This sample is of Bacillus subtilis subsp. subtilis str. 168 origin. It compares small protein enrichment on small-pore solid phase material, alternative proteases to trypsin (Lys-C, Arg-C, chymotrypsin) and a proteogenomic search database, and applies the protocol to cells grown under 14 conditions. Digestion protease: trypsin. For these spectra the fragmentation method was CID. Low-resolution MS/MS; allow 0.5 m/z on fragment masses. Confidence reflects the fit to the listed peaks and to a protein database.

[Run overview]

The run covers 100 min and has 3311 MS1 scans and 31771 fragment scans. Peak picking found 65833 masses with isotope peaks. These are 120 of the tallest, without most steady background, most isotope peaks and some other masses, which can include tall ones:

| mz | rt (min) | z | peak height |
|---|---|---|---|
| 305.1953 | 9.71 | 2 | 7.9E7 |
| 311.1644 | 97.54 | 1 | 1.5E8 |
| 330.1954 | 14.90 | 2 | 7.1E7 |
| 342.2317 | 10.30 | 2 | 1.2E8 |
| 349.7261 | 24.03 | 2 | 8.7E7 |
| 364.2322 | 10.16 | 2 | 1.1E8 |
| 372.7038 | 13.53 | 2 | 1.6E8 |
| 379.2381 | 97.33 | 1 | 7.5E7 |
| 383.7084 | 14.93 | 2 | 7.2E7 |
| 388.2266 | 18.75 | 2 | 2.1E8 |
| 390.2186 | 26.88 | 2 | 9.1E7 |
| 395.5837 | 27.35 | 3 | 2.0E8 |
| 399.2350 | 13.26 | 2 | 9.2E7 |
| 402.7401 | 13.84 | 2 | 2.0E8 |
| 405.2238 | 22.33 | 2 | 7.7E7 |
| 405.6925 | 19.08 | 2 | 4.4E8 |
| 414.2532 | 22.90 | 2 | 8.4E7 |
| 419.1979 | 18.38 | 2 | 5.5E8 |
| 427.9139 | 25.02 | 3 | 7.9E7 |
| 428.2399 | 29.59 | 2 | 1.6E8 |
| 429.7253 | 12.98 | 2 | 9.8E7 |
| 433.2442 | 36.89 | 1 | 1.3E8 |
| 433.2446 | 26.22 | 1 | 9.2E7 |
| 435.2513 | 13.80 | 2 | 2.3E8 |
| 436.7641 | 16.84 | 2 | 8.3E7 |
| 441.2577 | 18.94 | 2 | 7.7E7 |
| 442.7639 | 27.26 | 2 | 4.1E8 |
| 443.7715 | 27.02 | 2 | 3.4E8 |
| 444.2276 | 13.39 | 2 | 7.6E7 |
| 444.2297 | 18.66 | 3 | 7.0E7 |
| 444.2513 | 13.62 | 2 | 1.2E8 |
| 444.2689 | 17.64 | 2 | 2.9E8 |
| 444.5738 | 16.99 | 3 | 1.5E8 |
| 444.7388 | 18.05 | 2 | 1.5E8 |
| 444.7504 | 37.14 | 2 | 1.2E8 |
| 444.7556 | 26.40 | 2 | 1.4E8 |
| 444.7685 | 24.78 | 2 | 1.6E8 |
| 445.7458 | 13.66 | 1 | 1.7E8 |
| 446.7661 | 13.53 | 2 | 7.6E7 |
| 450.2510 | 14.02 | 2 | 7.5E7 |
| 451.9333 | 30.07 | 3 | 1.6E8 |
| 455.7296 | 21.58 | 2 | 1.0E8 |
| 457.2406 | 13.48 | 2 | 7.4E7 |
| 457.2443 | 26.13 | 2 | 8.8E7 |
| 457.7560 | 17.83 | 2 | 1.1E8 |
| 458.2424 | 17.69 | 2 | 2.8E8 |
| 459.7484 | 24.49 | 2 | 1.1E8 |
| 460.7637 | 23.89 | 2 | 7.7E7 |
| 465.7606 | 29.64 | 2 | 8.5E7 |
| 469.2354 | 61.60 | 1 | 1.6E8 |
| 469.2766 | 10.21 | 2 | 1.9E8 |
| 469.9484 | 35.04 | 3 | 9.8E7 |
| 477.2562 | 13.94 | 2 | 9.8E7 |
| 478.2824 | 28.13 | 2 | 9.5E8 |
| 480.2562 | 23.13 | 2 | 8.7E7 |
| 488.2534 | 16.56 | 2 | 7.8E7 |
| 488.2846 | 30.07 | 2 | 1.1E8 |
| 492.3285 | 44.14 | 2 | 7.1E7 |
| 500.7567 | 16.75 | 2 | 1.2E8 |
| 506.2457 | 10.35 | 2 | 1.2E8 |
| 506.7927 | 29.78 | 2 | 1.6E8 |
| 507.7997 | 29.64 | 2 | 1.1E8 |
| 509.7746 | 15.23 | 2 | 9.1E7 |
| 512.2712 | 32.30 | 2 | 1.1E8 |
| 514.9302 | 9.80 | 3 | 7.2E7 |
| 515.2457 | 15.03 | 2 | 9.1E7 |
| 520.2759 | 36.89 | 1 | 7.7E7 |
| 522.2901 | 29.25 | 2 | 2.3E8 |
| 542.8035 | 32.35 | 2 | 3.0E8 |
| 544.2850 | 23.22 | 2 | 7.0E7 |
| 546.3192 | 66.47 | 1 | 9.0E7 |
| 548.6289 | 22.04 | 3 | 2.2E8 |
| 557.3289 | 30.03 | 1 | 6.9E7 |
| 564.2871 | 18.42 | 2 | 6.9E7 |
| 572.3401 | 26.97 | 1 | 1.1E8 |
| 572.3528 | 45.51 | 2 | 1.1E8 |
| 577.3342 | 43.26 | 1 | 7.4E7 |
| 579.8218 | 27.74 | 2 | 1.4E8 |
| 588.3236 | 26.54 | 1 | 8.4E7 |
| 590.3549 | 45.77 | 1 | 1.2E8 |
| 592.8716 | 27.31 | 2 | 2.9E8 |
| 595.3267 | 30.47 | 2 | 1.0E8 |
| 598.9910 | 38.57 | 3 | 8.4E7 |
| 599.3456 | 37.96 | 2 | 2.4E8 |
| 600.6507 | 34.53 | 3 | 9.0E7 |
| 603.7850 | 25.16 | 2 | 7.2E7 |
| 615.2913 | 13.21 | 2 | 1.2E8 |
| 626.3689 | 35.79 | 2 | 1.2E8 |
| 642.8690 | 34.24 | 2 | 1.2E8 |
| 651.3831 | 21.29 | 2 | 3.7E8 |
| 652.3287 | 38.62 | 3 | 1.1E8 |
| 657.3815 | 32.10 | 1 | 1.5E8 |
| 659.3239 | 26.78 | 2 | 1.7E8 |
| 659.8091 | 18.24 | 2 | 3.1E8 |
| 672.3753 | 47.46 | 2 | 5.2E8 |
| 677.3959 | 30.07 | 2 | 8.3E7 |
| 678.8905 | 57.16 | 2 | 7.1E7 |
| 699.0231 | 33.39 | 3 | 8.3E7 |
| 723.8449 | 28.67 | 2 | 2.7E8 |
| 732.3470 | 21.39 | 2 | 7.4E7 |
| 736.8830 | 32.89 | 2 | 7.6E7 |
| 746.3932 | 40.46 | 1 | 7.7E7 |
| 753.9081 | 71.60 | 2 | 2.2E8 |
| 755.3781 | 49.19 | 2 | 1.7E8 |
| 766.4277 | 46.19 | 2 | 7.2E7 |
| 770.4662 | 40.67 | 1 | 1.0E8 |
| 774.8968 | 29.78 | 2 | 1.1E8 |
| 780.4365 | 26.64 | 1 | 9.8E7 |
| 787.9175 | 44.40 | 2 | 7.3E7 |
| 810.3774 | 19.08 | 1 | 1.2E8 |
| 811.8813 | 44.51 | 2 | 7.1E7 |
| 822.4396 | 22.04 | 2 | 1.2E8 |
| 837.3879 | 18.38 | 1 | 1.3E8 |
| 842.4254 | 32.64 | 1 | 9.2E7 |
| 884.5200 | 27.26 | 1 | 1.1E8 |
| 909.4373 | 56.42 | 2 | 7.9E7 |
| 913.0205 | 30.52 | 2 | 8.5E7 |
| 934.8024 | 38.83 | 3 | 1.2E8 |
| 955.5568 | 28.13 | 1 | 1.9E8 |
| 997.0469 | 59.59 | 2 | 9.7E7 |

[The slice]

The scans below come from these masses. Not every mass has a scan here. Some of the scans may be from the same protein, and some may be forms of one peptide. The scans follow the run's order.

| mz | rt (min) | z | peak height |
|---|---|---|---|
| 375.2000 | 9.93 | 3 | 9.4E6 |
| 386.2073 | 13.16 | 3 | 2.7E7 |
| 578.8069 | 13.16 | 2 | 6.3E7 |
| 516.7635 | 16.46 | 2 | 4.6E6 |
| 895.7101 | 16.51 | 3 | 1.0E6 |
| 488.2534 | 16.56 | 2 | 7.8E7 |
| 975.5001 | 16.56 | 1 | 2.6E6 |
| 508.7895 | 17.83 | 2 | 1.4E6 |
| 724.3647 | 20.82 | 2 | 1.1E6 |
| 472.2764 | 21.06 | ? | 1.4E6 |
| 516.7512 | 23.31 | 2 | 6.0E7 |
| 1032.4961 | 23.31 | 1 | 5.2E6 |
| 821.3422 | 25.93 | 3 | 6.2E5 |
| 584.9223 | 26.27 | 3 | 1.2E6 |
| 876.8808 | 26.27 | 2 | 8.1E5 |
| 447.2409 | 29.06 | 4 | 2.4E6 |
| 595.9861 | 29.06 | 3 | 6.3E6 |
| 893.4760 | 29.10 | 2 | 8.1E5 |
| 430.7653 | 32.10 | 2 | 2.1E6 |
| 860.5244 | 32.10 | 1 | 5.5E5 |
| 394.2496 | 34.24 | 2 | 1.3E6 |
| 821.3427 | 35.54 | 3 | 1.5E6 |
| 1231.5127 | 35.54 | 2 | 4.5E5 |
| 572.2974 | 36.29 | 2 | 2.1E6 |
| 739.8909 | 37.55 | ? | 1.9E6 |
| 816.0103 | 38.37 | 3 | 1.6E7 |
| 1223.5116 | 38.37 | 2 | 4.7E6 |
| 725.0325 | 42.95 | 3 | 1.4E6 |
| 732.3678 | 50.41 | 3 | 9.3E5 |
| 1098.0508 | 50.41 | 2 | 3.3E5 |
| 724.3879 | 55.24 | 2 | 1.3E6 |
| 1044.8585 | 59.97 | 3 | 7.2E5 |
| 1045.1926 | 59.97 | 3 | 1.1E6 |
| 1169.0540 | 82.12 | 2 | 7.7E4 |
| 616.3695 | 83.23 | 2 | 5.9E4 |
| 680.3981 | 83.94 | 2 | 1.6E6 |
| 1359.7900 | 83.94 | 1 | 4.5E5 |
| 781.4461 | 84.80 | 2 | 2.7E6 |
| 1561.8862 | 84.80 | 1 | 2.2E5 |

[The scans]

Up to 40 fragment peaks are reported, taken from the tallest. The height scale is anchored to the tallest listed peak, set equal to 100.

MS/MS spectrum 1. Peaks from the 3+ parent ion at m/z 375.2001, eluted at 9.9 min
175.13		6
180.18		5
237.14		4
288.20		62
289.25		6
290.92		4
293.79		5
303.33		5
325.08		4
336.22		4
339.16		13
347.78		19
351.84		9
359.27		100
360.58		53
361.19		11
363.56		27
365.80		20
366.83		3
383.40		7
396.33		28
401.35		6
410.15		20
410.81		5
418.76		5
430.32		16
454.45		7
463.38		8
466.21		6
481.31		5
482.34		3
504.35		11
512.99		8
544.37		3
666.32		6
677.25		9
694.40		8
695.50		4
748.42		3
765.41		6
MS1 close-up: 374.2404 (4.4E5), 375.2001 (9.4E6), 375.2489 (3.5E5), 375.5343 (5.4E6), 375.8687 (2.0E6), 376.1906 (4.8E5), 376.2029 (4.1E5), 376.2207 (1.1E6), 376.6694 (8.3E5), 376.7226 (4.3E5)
Ions assigned: 175.13 (y1); 288.20 (y2); 359.27 (y3); 180.18 (y3^2); 430.32 (y4); 544.37 (y5); 463.38 (y8^2); 512.99 (y9^2); 336.22 (b3); 290.92 (b5^2); 694.40 (b6); 347.78 (b6^2); 765.41 (b7); 383.40 (b7^2); 418.76 (b8^2); 339.16 (b6-NH3^2 or b6-H2O^2); 410.15 (b8-H2O^2 or b8-NH3^2); 695.50 (b6 iso1)
What it could be:
  VVHEDNAAIR (almost certain, 99%)
Source protein: Large ribosomal subunit protein uL30 (rpmD, P19947)

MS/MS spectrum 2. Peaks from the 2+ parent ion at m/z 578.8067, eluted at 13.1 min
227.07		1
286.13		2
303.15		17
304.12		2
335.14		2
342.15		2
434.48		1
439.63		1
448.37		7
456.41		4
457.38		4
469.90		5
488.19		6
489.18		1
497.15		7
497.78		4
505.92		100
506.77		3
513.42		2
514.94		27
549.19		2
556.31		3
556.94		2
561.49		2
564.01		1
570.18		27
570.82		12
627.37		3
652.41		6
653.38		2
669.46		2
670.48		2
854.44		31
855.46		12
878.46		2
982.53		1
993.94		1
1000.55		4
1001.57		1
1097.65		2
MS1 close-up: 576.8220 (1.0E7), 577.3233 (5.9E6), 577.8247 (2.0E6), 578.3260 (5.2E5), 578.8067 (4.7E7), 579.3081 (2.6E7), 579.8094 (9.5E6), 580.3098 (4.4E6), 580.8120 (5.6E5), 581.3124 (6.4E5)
Ions assigned: 488.19 (y4); 1000.55 (y9); 456.41 (b4); 513.42 (b5); 669.46 (b6); 505.92 (b9^2); 627.37 (y5-NH3); 342.15 (y6-H2O^2); 652.41 (b6-NH3); 570.18 (prec-H2O^2); 489.18 (y4 iso1); 653.38 (b6-NH3 iso1); 1001.57 (y9 iso1)
What it could be:
  RSVIGRPEDQ (almost certain, 99%)
Source protein: Large ribosomal subunit protein uL30 (rpmD, P19947)

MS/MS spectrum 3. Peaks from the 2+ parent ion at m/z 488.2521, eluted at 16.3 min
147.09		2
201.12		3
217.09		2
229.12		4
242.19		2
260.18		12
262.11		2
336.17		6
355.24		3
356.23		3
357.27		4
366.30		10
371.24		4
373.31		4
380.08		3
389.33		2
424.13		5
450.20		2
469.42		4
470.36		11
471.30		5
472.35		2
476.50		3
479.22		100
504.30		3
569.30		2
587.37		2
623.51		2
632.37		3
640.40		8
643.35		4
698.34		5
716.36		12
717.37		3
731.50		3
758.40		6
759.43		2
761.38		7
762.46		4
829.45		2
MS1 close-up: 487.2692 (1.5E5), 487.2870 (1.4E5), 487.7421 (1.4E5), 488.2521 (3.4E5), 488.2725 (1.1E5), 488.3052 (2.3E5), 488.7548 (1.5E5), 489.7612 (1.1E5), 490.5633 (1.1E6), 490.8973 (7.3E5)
Ions assigned: 147.09 (y1); 260.18 (y2); 389.33 (y3); 504.30 (y4); 632.37 (y5); 731.50 (y6); 366.30 (y6^2); 587.37 (b5); 716.36 (b6); 242.19 (y2-H2O); 371.24 (y3-H2O); 569.30 (b5-H2O); 698.34 (b6-H2O); 217.09 (a2); 479.22 (prec-H2O^2); 717.37 (b6 iso1)
What it could be:
  EDVKDELK (almost certain, 99%)
Source protein: Uncharacterized protein YtxH (ytxH, P40780)

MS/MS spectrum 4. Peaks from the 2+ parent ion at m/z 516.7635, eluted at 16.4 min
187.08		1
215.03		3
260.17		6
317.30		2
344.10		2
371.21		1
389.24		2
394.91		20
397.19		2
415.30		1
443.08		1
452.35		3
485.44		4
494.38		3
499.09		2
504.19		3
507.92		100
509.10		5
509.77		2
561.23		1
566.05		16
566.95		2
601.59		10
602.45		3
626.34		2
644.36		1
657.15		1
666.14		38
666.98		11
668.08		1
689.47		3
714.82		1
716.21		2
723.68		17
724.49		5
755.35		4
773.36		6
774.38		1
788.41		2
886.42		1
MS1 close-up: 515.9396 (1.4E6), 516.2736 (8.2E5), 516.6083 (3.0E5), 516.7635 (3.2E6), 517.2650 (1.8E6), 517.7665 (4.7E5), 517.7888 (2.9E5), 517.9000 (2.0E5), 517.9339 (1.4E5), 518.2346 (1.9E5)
Ions assigned: 260.17 (y2); 689.47 (y5); 788.41 (y6); 394.91 (y6^2); 452.35 (y7^2); 773.36 (b6); 755.35 (b6-H2O); 507.92 (prec-H2O^2); 774.38 (b6 iso1)
What it could be:
  EDVKD(cam)ELK (about even, 50%)
  EDVK(cam)DELK (less likely, 25%)
Too few site-determining ions to place the modification firmly.
Source protein: Uncharacterized protein YtxH (ytxH, P40780), if the peptide is right

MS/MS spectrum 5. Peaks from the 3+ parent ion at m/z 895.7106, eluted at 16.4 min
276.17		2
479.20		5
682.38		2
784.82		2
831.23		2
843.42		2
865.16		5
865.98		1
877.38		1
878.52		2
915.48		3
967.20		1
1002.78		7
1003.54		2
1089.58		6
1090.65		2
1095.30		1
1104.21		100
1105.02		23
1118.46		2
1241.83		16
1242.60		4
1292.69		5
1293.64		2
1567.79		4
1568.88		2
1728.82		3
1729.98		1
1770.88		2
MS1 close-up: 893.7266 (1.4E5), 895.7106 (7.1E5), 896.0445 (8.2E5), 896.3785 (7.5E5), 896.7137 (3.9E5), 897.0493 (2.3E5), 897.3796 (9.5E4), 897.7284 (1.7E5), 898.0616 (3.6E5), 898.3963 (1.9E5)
Ions assigned: no assignments
What it could be: unidentified

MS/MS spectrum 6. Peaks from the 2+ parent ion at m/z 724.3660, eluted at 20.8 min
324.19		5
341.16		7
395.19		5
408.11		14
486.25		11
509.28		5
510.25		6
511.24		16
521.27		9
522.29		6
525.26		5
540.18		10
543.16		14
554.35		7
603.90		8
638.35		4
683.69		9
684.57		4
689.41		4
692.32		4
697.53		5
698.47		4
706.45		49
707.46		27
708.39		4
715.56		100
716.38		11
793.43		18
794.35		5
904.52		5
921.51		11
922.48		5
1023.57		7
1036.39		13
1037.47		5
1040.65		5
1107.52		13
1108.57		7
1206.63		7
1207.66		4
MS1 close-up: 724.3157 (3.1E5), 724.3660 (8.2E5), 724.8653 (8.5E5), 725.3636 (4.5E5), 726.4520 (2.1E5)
Ions assigned: 408.11 (y3); 521.27 (y4); 706.45 (y6); 793.43 (y7); 921.51 (y8); 1036.39 (y9); 1107.52 (y10); 554.35 (y10^2); 1206.63 (y11); 603.90 (y11^2); 341.16 (b3); 1040.65 (b10); 689.41 (y6-NH3); 904.52 (y8-NH3); 324.19 (b3-NH3); 395.19 (b4-NH3); 509.28 (b5-H2O); 510.25 (b5-NH3); 638.35 (b6-NH3); 1023.57 (b10-NH3); 715.56 (prec-H2O^2); 707.46 (y6 iso1); 794.35 (y7 iso1); 922.48 (y8 iso1); 1037.47 (y9 iso1); 1108.57 (y10 iso1); 1207.66 (y11 iso1)
What it could be:
  QLVADQSGQIM(ox)NK (almost certain, 99%)
Source protein: Uncharacterized protein YtxH (ytxH, P40780)

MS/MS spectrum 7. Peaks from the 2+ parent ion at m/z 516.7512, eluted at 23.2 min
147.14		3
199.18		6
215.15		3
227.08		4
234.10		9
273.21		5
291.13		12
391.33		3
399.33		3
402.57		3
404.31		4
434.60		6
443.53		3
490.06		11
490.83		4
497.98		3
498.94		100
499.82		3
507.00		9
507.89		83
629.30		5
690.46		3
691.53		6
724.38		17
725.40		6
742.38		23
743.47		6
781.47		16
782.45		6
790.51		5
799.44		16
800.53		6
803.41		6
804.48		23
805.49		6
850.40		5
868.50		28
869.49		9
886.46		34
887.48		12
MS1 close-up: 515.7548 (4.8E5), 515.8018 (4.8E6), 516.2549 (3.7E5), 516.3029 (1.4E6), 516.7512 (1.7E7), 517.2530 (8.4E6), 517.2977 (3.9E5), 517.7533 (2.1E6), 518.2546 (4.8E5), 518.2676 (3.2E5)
Ions assigned: 147.14 (y1); 234.10 (y2); 291.13 (y3); 404.31 (y4); 790.51 (y7); 399.33 (b3); 629.30 (b5); 742.38 (b6); 799.44 (b7); 886.46 (b8); 273.21 (y3-H2O); 724.38 (b6-H2O); 781.47 (b7-H2O); 868.50 (b8-H2O); 215.15 (a2); 507.89 (prec-H2O^2); 743.47 (b6 iso1); 800.53 (b7 iso1); 869.49 (b8-H2O iso1); 887.48 (b8 iso1)
What it could be:
  ELRDDLGSQ (almost certain, 99%)
Source protein: Uncharacterized protein YtxH (ytxH, P40780)

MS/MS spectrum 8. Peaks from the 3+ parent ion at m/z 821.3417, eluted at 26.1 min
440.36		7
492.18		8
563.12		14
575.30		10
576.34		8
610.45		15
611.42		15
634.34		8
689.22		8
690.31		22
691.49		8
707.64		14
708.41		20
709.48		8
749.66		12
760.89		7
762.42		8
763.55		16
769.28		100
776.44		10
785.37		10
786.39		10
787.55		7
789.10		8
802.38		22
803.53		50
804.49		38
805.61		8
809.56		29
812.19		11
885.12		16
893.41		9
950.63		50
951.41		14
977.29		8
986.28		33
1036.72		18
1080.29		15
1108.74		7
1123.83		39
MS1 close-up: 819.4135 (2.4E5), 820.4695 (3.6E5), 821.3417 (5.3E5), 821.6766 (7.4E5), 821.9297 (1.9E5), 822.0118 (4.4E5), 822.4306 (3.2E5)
Ions assigned: 634.34 (y6); 762.42 (y7); 893.41 (y8); 690.31 (y12^2); 763.55 (y13^2); 885.12 (y15^2); 1036.72 (y18^2); 1080.29 (y19^2); 1123.83 (y20^2); 785.37 (b14^2); 776.44 (b14-H2O^2); 492.18 (y4 or b5); 563.12 (y5 or b6); 749.66 (b13^2 or y20^3); 950.63 (y16^2 or b17^2); 986.28 (y17^2 or b18^2)
What it could be:
  TDSSTAMQDM(ox)REEAMQAADETK (highly likely, 90%)
  TDSSTAM(ox)QDMREEAMQAADETK (less likely, 10%)
Too few site-determining ions to place the modification firmly.
Source protein: Uncharacterized protein YtxH (ytxH, P40780)

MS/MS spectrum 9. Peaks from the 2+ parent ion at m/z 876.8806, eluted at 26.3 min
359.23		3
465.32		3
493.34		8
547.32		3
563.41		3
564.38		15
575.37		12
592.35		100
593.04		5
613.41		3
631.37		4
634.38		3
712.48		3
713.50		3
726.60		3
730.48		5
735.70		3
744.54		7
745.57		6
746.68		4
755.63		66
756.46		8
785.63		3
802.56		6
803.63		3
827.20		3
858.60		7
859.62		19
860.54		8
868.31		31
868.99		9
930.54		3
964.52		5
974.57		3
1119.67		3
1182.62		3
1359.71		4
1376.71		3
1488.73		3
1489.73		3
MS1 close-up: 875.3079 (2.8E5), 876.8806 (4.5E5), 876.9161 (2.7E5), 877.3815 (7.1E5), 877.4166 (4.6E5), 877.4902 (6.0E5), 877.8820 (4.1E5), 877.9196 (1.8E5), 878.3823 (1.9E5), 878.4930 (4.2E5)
Ions assigned: 563.41 (y5); 634.38 (y6); 964.52 (y9); 547.32 (y10^2); 755.63 (y13^2); 1119.67 (b9); 1376.71 (b12); 359.23 (y3-H2O); 744.54 (y7-H2O); 974.57 (b8-NH3); 1359.71 (b12-NH3); 1488.73 (b13-NH3); 868.31 (prec-H2O^2); 1489.73 (b13-NH3 iso1)
What it could be:
  QDMREEAMQAADETK (almost certain, 99%)
Source protein: Uncharacterized protein YtxH (ytxH, P40780)

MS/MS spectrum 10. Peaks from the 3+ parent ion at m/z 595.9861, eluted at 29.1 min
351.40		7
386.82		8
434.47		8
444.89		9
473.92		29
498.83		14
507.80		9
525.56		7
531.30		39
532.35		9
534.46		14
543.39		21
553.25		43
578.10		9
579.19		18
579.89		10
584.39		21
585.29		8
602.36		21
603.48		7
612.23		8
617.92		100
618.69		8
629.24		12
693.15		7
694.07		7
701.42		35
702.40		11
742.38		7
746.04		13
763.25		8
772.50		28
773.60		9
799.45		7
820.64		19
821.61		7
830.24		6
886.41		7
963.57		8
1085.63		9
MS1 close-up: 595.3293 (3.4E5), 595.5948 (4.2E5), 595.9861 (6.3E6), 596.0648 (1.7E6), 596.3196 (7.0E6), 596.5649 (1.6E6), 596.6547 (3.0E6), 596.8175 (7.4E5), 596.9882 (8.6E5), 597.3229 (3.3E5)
Against scan 7, the neutral mass is about 753.45 Da heavier. The peaks in common include that scan's b5, b6, b7 and b8.
Ions assigned: 531.30 (y4); 602.36 (y5); 701.42 (y6); 351.40 (y6^2); 772.50 (y7); 579.19 (y11^2); 553.25 (y15^3); 629.24 (b5); 742.38 (b6); 799.45 (b7); 886.41 (b8); 507.80 (b9^2); 1085.63 (b10); 543.39 (b10^2); 820.64 (b15^2); 612.23 (b5-NH3); 498.83 (b9-H2O^2); 534.46 (b10-H2O^2); 584.39 (y5-H2O or b11-NH3^2); 532.35 (y4 iso1); 603.48 (y5 iso1); 702.40 (y6 iso1); 773.60 (y7 iso1)
What it could be:
  ELRDDLGSQAVALRDK (almost certain, 99%)
Source protein: Uncharacterized protein YtxH (ytxH, P40780)

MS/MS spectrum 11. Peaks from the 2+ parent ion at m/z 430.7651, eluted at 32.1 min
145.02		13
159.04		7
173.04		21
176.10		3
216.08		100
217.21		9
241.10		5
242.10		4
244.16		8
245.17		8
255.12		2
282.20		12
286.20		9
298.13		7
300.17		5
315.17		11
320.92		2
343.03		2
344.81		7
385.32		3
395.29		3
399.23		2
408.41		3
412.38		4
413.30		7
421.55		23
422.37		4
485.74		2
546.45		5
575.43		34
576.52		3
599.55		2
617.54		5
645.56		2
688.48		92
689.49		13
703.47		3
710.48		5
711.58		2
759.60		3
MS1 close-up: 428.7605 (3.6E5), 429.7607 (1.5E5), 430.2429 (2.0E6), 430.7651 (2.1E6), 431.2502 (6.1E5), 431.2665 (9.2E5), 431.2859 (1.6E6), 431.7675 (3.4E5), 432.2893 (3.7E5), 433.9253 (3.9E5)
Ions assigned: 244.16 (y2); 315.17 (y3); 575.43 (y5); 688.48 (y6); 344.81 (y6^2); 759.60 (y7); 173.04 (b2); 286.20 (b3); 546.45 (b5); 617.54 (b6); 298.13 (y3-NH3); 145.02 (a2); 421.55 (prec-H2O^2); 576.52 (y5 iso1); 689.49 (y6 iso1)
What it could be:
  TALFLAPK (almost certain, 99%)
Source protein: Uncharacterized protein YtxH (ytxH, P40780)

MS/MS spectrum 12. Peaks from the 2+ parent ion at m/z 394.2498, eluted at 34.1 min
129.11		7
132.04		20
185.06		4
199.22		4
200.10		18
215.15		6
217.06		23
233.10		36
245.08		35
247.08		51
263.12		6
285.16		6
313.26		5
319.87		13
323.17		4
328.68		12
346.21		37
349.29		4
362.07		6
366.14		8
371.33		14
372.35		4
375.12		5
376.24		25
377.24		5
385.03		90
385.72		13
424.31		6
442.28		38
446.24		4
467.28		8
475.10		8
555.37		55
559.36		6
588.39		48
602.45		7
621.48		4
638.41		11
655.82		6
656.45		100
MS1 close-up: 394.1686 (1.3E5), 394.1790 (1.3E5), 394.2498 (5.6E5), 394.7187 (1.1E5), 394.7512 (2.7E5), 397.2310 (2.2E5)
Ions assigned: 132.04 (y1); 233.10 (y2); 346.21 (y3); 475.10 (y4); 588.39 (y5); 200.10 (b2); 313.26 (b3); 442.28 (b4); 555.37 (b5); 656.45 (b6); 328.68 (b6^2); 215.15 (y2-H2O); 424.31 (b4-H2O); 638.41 (b6-H2O); 319.87 (b6-H2O^2); 285.16 (a3); 385.03 (prec-H2O^2)
What it could be:
  AKLEITL (almost certain, 98%)
Source protein: Large ribosomal subunit protein uL30 (rpmD, P19947)

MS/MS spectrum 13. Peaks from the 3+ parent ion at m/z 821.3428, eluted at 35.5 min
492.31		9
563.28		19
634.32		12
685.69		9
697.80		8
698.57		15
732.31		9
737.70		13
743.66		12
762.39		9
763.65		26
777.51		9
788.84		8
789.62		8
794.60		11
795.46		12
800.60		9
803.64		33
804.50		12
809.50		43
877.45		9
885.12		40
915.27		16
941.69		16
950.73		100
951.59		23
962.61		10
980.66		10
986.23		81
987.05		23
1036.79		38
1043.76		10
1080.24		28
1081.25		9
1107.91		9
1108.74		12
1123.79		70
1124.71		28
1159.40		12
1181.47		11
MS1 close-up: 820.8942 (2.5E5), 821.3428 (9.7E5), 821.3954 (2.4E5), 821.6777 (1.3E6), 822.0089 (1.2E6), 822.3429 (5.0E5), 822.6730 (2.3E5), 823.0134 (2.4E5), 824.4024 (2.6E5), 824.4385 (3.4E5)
The same precursor as scan 8, but 9 min later. A modification may sit on another residue here, which would move the fragments between the two sites. The peaks in common include that scan's y6, y7, y13^2, y15^2, y18^2, y19^2 and y20^2.
Ions assigned: 634.32 (y6); 762.39 (y7); 980.66 (y9); 697.80 (y12^2); 763.65 (y13^2); 885.12 (y15^2); 1036.79 (y18^2); 1080.24 (y19^2); 1123.79 (y20^2); 1181.47 (y21^2); 777.51 (b14^2); 915.27 (b16^2); 1043.76 (b19^2); 1107.91 (b20^2); 492.31 (y4 or b5); 563.28 (y5 or b6); 950.73 (y16^2 or b17^2); 986.23 (y17^2 or b18^2)
What it could be:
  TDSSTAMQDMREEAM(ox)QAADETK (highly likely, 90%)
  TDSSTAMQDM(ox)REEAMQAADETK (less likely, 5%)
Too few site-determining ions to place the modification firmly.
Source protein: Uncharacterized protein YtxH (ytxH, P40780)

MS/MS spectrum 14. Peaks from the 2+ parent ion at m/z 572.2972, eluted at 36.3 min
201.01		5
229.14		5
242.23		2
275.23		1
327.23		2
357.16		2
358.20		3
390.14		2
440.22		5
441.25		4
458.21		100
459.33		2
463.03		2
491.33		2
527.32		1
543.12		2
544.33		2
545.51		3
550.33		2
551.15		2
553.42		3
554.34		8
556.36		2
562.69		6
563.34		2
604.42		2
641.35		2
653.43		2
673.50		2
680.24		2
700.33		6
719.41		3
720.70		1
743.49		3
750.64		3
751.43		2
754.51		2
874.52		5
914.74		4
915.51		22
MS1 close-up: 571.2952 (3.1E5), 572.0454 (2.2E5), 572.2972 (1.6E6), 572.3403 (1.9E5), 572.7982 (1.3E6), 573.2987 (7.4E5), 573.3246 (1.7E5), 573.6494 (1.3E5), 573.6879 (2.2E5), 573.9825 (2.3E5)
Ions assigned: 719.41 (y6); 915.51 (y8); 458.21 (y8^2); 229.14 (b2); 201.01 (a2)
What it could be:
  DIPVDITDQK (almost certain, 99%)
Source protein: Bifunctional protein PyrR (pyrR, P39765)

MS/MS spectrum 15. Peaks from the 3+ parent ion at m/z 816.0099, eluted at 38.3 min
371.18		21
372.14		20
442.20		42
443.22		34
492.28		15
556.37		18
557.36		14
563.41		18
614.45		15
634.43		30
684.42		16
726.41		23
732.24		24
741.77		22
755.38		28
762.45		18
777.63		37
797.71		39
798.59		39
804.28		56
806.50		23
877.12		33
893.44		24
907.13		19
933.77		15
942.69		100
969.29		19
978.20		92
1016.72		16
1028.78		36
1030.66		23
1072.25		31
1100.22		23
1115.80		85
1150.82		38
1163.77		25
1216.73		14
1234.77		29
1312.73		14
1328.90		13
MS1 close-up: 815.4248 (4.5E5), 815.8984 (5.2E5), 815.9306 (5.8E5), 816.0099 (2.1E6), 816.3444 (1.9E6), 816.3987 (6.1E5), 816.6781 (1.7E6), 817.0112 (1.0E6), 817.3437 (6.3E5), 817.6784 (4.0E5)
Compared with scan 8, the neutral mass is about 16.00 Da lighter. The peaks in common include scan 8's y6, y7 and y8. Moved by the same mass, divided by the ion's charge: scan 8's b14^2 to 777.63, y13^2 to 755.38, y15^2 to 877.12, y18^2 to 1028.78, y19^2 to 1072.25.
Ions assigned: 634.43 (y6); 762.45 (y7); 893.44 (y8); 755.38 (y13^2); 877.12 (y15^2); 1028.78 (y18^2); 1072.25 (y19^2); 1115.80 (y20^2); 741.77 (b13^2); 777.63 (b14^2); 907.13 (b16^2); 1100.22 (b20^2); 1150.82 (b21^2); 492.28 (y4 or b5); 563.41 (y5 or b6); 942.69 (y16^2 or b17^2); 978.20 (y17^2 or b18^2)
What it could be:
  TDSSTAMQDMREEAMQAADETK (almost certain, 99%)
Source protein: Uncharacterized protein YtxH (ytxH, P40780)

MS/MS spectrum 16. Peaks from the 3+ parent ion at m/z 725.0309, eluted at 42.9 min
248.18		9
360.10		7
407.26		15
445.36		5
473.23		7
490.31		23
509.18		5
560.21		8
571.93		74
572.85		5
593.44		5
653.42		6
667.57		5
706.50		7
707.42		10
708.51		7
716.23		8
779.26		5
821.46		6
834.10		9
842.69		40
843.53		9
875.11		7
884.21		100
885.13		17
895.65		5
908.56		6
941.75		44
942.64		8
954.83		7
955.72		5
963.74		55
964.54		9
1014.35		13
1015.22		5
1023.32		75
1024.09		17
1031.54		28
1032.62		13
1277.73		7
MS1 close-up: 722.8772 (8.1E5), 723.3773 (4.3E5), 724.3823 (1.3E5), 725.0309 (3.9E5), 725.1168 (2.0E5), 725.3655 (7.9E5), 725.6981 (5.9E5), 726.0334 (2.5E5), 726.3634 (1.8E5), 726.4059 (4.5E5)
Ions assigned: 248.18 (y2); 490.31 (y4); 571.93 (y9^2); 779.26 (y13^2); 884.21 (y15^2); 941.75 (y16^2); 1023.32 (y17^2); 407.26 (b3); 1031.54 (b9); 842.69 (b14^2); 963.74 (b16^2); 473.23 (y4-NH3); 875.11 (y15-H2O^2); 1014.35 (b17^2 or y17-H2O^2); 1032.62 (b9 iso1)
What it could be:
  KYDPLAVEDSRFFDIETK (almost certain, 99%)
Source protein: Polyamine aminopropyltransferase (speE, P70998)

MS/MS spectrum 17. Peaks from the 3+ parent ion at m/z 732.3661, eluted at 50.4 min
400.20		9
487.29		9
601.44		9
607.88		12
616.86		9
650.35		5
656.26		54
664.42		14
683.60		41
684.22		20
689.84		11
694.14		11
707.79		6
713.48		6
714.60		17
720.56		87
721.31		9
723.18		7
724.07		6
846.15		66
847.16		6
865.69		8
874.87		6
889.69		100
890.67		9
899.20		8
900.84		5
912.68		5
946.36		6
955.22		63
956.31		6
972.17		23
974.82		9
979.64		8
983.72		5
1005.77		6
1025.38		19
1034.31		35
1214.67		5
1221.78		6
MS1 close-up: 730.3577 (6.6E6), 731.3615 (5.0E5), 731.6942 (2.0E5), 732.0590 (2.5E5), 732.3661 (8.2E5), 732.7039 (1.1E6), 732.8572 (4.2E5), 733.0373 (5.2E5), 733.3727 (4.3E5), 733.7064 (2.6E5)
Ions assigned: 656.26 (y5); 846.15 (y14^2); 889.69 (y15^2); 955.22 (y16^2); 1005.77 (y17^2); 1034.31 (y18^2); 689.84 (y18^3); 400.20 (b5-H2O); 487.29 (b6-H2O); 1025.38 (b19^2 or y18-H2O^2)
What it could be:
  GAGTMSPYTFLRSIGPEPWK (highly likely, 90%)
Source protein: Glycine--tRNA ligase alpha subunit (glyQ, P54380)

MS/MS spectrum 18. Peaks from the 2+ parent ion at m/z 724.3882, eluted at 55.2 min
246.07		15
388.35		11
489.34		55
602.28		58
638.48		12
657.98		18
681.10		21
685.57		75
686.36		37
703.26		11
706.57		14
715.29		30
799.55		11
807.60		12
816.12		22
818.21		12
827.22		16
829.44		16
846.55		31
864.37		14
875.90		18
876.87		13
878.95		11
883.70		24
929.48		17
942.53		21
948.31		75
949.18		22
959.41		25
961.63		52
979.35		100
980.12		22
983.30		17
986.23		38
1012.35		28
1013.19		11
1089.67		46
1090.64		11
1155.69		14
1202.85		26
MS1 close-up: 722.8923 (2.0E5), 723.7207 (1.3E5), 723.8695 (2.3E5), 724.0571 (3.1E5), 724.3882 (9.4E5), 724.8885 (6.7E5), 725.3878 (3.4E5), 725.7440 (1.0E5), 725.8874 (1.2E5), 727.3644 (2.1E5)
Ions assigned: 388.35 (y3); 489.34 (y4); 846.55 (y7); 961.63 (y8); 1089.67 (y9); 1202.85 (y10); 246.07 (b2); 959.41 (b8); 942.53 (b8-NH3); 1155.69 (b10-H2O); 602.28 (b5 or y5); 829.44 (b7-NH3 or y7-NH3); 1090.64 (y9 iso1)
What it could be:
  MNIQDMILTLQK (almost certain, 99%)
Source protein: Glycine--tRNA ligase alpha subunit (glyQ, P54380)

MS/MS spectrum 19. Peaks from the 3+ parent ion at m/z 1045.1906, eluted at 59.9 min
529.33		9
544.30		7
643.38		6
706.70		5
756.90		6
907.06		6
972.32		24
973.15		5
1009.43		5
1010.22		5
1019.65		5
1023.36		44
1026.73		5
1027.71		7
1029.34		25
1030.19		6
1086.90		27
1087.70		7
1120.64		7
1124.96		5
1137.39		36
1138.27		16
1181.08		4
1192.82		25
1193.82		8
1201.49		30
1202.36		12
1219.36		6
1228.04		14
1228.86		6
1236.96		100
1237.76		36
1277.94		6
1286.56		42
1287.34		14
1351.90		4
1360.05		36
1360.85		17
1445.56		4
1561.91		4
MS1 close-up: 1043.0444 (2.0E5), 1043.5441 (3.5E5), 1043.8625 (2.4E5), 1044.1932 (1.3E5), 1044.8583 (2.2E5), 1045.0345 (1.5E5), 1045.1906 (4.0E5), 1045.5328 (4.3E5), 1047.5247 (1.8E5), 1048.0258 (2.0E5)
Ions assigned: 706.70 (y12^2); 756.90 (y13^2); 972.32 (y16^2); 1029.34 (y17^2); 1086.90 (y18^2); 1137.39 (y19^2); 1201.49 (y20^2); 1236.96 (y21^2); 1286.56 (y22^2); 1360.05 (y23^2); 1445.56 (y25^2); 1192.82 (y20-H2O^2); 1228.04 (y21-H2O^2); 544.30 (b5-H2O); 643.38 (b6-H2O)
What it could be:
  EDGIFVAQTDN(deam)PWFTPELITNVQRDVK (less likely, 35%)
  EDGIFVAQTDNPWFTPELITN(deam)VQRDVK (less likely, 20%)
  EDGIFVAQTDNPWFTPELITNVQ(deam)RDVK (less likely, 15%)
  EDGIFVAQ(deam)TDNPWFTPELITNVQRDVK (less likely, 10%)
Too few site-determining ions to place the modification firmly.
Source protein: Polyamine aminopropyltransferase (speE, P70998), if the peptide is right

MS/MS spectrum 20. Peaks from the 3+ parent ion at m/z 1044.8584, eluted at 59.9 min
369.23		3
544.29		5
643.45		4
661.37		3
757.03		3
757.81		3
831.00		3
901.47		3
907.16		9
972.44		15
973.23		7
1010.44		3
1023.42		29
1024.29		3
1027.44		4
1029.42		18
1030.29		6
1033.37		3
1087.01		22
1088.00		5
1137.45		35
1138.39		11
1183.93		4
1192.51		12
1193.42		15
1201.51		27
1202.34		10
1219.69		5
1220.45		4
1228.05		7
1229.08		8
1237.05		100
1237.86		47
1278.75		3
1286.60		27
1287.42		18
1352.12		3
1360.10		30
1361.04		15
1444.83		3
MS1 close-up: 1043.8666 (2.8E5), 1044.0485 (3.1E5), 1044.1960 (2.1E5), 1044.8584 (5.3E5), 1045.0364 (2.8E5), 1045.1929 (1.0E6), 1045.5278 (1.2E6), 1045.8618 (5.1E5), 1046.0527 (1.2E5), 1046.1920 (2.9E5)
Ions assigned: 757.03 (y13^2); 972.44 (y16^2); 1029.42 (y17^2); 1087.01 (y18^2); 1137.45 (y19^2); 1201.51 (y20^2); 1237.05 (y21^2); 1286.60 (y22^2); 1360.10 (y23^2); 907.16 (y23^3); 661.37 (b6); 544.29 (b5-H2O); 643.45 (b6-H2O); 1192.51 (y20-H2O^2 or y20-NH3^2)
What it could be:
  EDGIFVAQTDNPWFTPELITNVQRDVK (highly likely, 90%)
Source protein: Polyamine aminopropyltransferase (speE, P70998)

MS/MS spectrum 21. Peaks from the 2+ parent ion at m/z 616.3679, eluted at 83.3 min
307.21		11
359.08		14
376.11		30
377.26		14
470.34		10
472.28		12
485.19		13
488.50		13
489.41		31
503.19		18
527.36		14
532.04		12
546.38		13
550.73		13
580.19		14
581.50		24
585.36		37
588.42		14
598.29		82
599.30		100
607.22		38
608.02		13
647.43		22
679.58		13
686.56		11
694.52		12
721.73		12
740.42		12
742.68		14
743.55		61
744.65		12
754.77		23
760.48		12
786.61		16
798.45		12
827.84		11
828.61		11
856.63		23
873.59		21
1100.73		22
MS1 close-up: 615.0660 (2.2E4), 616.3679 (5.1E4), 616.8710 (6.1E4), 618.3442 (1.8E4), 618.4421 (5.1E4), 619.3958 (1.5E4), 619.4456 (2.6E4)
Ions assigned: 585.36 (y6); 686.56 (y7); 743.55 (y8); 856.63 (y9); 489.41 (b4); 546.38 (b5); 647.43 (b6); 760.48 (b7); 873.59 (b8); 1100.73 (b11); 472.28 (y5 or b4-NH3); 607.22 (prec-H2O^2); 744.65 (y8 iso1)
What it could be:
  DFLIGTLIGGII (almost certain, 99%)
Source protein: Uncharacterized protein YtxH (ytxH, P40780)

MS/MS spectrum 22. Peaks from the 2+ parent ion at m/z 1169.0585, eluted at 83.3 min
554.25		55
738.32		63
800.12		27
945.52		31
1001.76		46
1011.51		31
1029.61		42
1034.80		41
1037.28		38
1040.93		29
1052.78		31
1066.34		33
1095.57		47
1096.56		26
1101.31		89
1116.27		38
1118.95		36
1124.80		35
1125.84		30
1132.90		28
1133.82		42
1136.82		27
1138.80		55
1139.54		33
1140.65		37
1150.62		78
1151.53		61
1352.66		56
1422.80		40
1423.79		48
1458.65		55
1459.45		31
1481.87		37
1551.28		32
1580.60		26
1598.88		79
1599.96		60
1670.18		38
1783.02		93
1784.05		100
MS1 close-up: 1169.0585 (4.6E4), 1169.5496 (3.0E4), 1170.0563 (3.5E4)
Ions assigned: 554.25 (y4); 738.32 (y6); 1422.80 (y12); 1029.61 (b9); 1598.88 (b14); 1783.02 (b16); 1011.51 (b9-H2O); 1580.60 (b14-H2O); 1599.96 (b14 iso1); 1784.05 (b16 iso1)
What it could be:
  VMVQLDEVDQNDLVAIYENE as its M+1 isotope (highly likely, 85%)
Source protein: Bifunctional protein PyrR (pyrR, P39765)

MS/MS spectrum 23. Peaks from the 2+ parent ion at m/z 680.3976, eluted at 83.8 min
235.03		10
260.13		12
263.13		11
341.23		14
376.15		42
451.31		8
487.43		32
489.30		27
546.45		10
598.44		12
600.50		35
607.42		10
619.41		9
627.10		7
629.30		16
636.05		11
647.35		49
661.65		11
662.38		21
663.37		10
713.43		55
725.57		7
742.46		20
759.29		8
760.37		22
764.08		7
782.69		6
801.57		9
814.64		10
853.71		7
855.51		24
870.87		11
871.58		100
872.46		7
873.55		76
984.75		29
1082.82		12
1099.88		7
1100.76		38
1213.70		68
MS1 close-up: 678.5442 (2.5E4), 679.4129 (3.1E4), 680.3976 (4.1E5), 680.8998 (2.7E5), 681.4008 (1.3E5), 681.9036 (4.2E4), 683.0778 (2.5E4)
Against scan 21, this peptide measures about 128.06 Da heavier. Recurring here: scan 21's b4, b5, b6, b7, b8 and b11. Shifted by that mass: scan 21's y6 to 713.43 (y8 here), y7 to 814.64 (y9 here), y8 to 871.58 (y10 here), y9 to 984.75 (y11 here).
Ions assigned: 260.13 (y3); 487.43 (y6); 600.50 (y7); 713.43 (y8); 814.64 (y9); 871.58 (y10); 984.75 (y11); 263.13 (b2); 376.15 (b3); 489.30 (b4); 546.45 (b5); 647.35 (b6); 760.37 (b7); 873.55 (b8); 1100.76 (b11); 1213.70 (b12); 853.71 (y10-H2O); 629.30 (b6-H2O); 742.46 (b7-H2O); 855.51 (b8-H2O); 1082.82 (b11-H2O); 235.03 (a2); 619.41 (a6); 872.46 (y10 iso1)
What it could be:
  DFLIGTLIGGIIGA (almost certain, 99%)
Source protein: Uncharacterized protein YtxH (ytxH, P40780)

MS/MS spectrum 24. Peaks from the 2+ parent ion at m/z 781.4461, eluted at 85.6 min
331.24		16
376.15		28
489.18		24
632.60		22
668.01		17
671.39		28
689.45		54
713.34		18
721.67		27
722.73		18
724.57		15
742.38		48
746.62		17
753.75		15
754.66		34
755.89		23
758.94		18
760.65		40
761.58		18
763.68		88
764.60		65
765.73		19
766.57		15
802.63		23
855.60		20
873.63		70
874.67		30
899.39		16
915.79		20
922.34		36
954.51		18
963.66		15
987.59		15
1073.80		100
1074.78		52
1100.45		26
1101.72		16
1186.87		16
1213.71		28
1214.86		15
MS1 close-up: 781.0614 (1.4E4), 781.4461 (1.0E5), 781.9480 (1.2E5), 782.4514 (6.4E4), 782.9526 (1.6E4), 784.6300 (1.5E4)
Relative to scan 23, this peptide measures about 202.10 Da heavier. The peaks in common include that scan's b3, b4, b7, b8 and b12. Shifted by that mass: scan 23's y6 to 689.45 (y8 here), y7 to 802.63 (y9 here), y8 to 915.79 (y10 here), y10 to 1073.80 (y12 here), y11 to 1186.87 (y13 here).
Ions assigned: 632.60 (y7); 689.45 (y8); 802.63 (y9); 915.79 (y10); 1073.80 (y12); 1186.87 (y13); 376.15 (b3); 489.18 (b4); 760.65 (b7); 873.63 (b8); 987.59 (b10); 1213.71 (b12); 331.24 (y4-H2O); 671.39 (y8-H2O); 742.38 (b7-H2O); 855.60 (b8-H2O); 761.58 (b7 iso1); 874.67 (b8 iso1); 1074.78 (y12 iso1); 1214.86 (b12 iso1)
What it could be:
  DFLIGTLIGGIIGATT (almost certain, 99%)
Source protein: Uncharacterized protein YtxH (ytxH, P40780)

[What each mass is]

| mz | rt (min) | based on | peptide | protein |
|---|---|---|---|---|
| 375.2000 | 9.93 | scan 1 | VVHEDNAAIR | rpmD |
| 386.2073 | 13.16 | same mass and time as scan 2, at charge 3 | RSVIGRPEDQ | rpmD |
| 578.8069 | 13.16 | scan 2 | RSVIGRPEDQ | rpmD |
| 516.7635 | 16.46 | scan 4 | EDVKD(cam)ELK (only a guess) | ytxH, if the peptide is right |
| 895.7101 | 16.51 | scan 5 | unassigned | - |
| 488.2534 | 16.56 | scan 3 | EDVKDELK | ytxH |
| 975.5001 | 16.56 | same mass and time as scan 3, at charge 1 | EDVKDELK | ytxH |
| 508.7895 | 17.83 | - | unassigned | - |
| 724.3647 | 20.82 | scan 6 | QLVADQSGQIM(ox)NK | ytxH |
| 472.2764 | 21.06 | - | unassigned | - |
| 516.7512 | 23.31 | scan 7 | ELRDDLGSQ | ytxH |
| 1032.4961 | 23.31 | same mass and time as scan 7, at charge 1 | ELRDDLGSQ | ytxH |
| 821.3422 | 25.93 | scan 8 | TDSSTAMQDM(ox)REEAMQAADETK (site uncertain) | ytxH |
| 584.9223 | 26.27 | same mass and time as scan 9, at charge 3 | QDMREEAMQAADETK | ytxH |
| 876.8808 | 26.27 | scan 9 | QDMREEAMQAADETK | ytxH |
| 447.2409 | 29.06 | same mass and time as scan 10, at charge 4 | ELRDDLGSQAVALRDK | ytxH |
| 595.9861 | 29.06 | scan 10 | ELRDDLGSQAVALRDK | ytxH |
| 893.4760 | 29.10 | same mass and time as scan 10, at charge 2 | ELRDDLGSQAVALRDK | ytxH |
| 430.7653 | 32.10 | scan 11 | TALFLAPK | ytxH |
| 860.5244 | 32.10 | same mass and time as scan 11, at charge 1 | TALFLAPK | ytxH |
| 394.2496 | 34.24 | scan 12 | AKLEITL | rpmD |
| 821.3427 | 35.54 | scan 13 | TDSSTAMQDMREEAM(ox)QAADETK (site uncertain) | ytxH |
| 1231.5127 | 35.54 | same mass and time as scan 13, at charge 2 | TDSSTAMQDMREEAM(ox)QAADETK (site uncertain) | ytxH |
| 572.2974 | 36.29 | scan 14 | DIPVDITDQK | pyrR |
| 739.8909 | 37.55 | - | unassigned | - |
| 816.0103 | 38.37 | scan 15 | TDSSTAMQDMREEAMQAADETK | ytxH |
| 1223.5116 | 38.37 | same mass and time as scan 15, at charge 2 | TDSSTAMQDMREEAMQAADETK | ytxH |
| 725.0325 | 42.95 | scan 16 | KYDPLAVEDSRFFDIETK | speE |
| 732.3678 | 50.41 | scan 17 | GAGTMSPYTFLRSIGPEPWK | glyQ |
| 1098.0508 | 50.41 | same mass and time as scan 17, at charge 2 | GAGTMSPYTFLRSIGPEPWK | glyQ |
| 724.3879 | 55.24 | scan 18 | MNIQDMILTLQK | glyQ |
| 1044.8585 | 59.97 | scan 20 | EDGIFVAQTDNPWFTPELITNVQRDVK | speE |
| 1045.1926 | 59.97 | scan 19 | EDGIFVAQTDN(deam)PWFTPELITNVQRDVK (only a guess) | speE, if the peptide is right |
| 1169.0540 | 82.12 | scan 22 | VMVQLDEVDQNDLVAIYENE as its M+1 isotope | pyrR |
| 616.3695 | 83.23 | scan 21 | DFLIGTLIGGII | ytxH |
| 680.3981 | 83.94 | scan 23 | DFLIGTLIGGIIGA | ytxH |
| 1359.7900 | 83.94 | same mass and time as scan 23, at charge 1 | DFLIGTLIGGIIGA | ytxH |
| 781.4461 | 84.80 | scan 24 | DFLIGTLIGGIIGATT | ytxH |
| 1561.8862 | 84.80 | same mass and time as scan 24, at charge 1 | DFLIGTLIGGIIGATT | ytxH |

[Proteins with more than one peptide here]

- Scans 1, 2 and 12: 3 peptides of Large ribosomal subunit protein uL30 (rpmD, P19947). These scans cover residues 2-8, 10-19 and 35-44 of its 59 residues.
- Scans 3, 6, 7, 8, 9, 10, 11, 13, 15, 21, 23 and 24: 10 peptides of Uncharacterized protein YtxH (ytxH, P40780). These scans cover residues 10-32, 36-51, 79-91, 104-125 and 133-140 of its 151 residues. Scan 4 may belong here too.
- Scans 14 and 22: 2 peptides of Bifunctional protein PyrR (pyrR, P39765). These scans cover residues 91-100 and 162-181 of its 181 residues.
- Scans 16 and 20: 2 peptides of Polyamine aminopropyltransferase (speE, P70998). These scans cover residues 182-208 and 237-254 of its 276 residues. Scan 19 may belong here too.
- Scans 17 and 18: 2 peptides of Glycine--tRNA ligase alpha subunit (glyQ, P54380). These scans cover residues 1-12 and 30-49 of its 295 residues.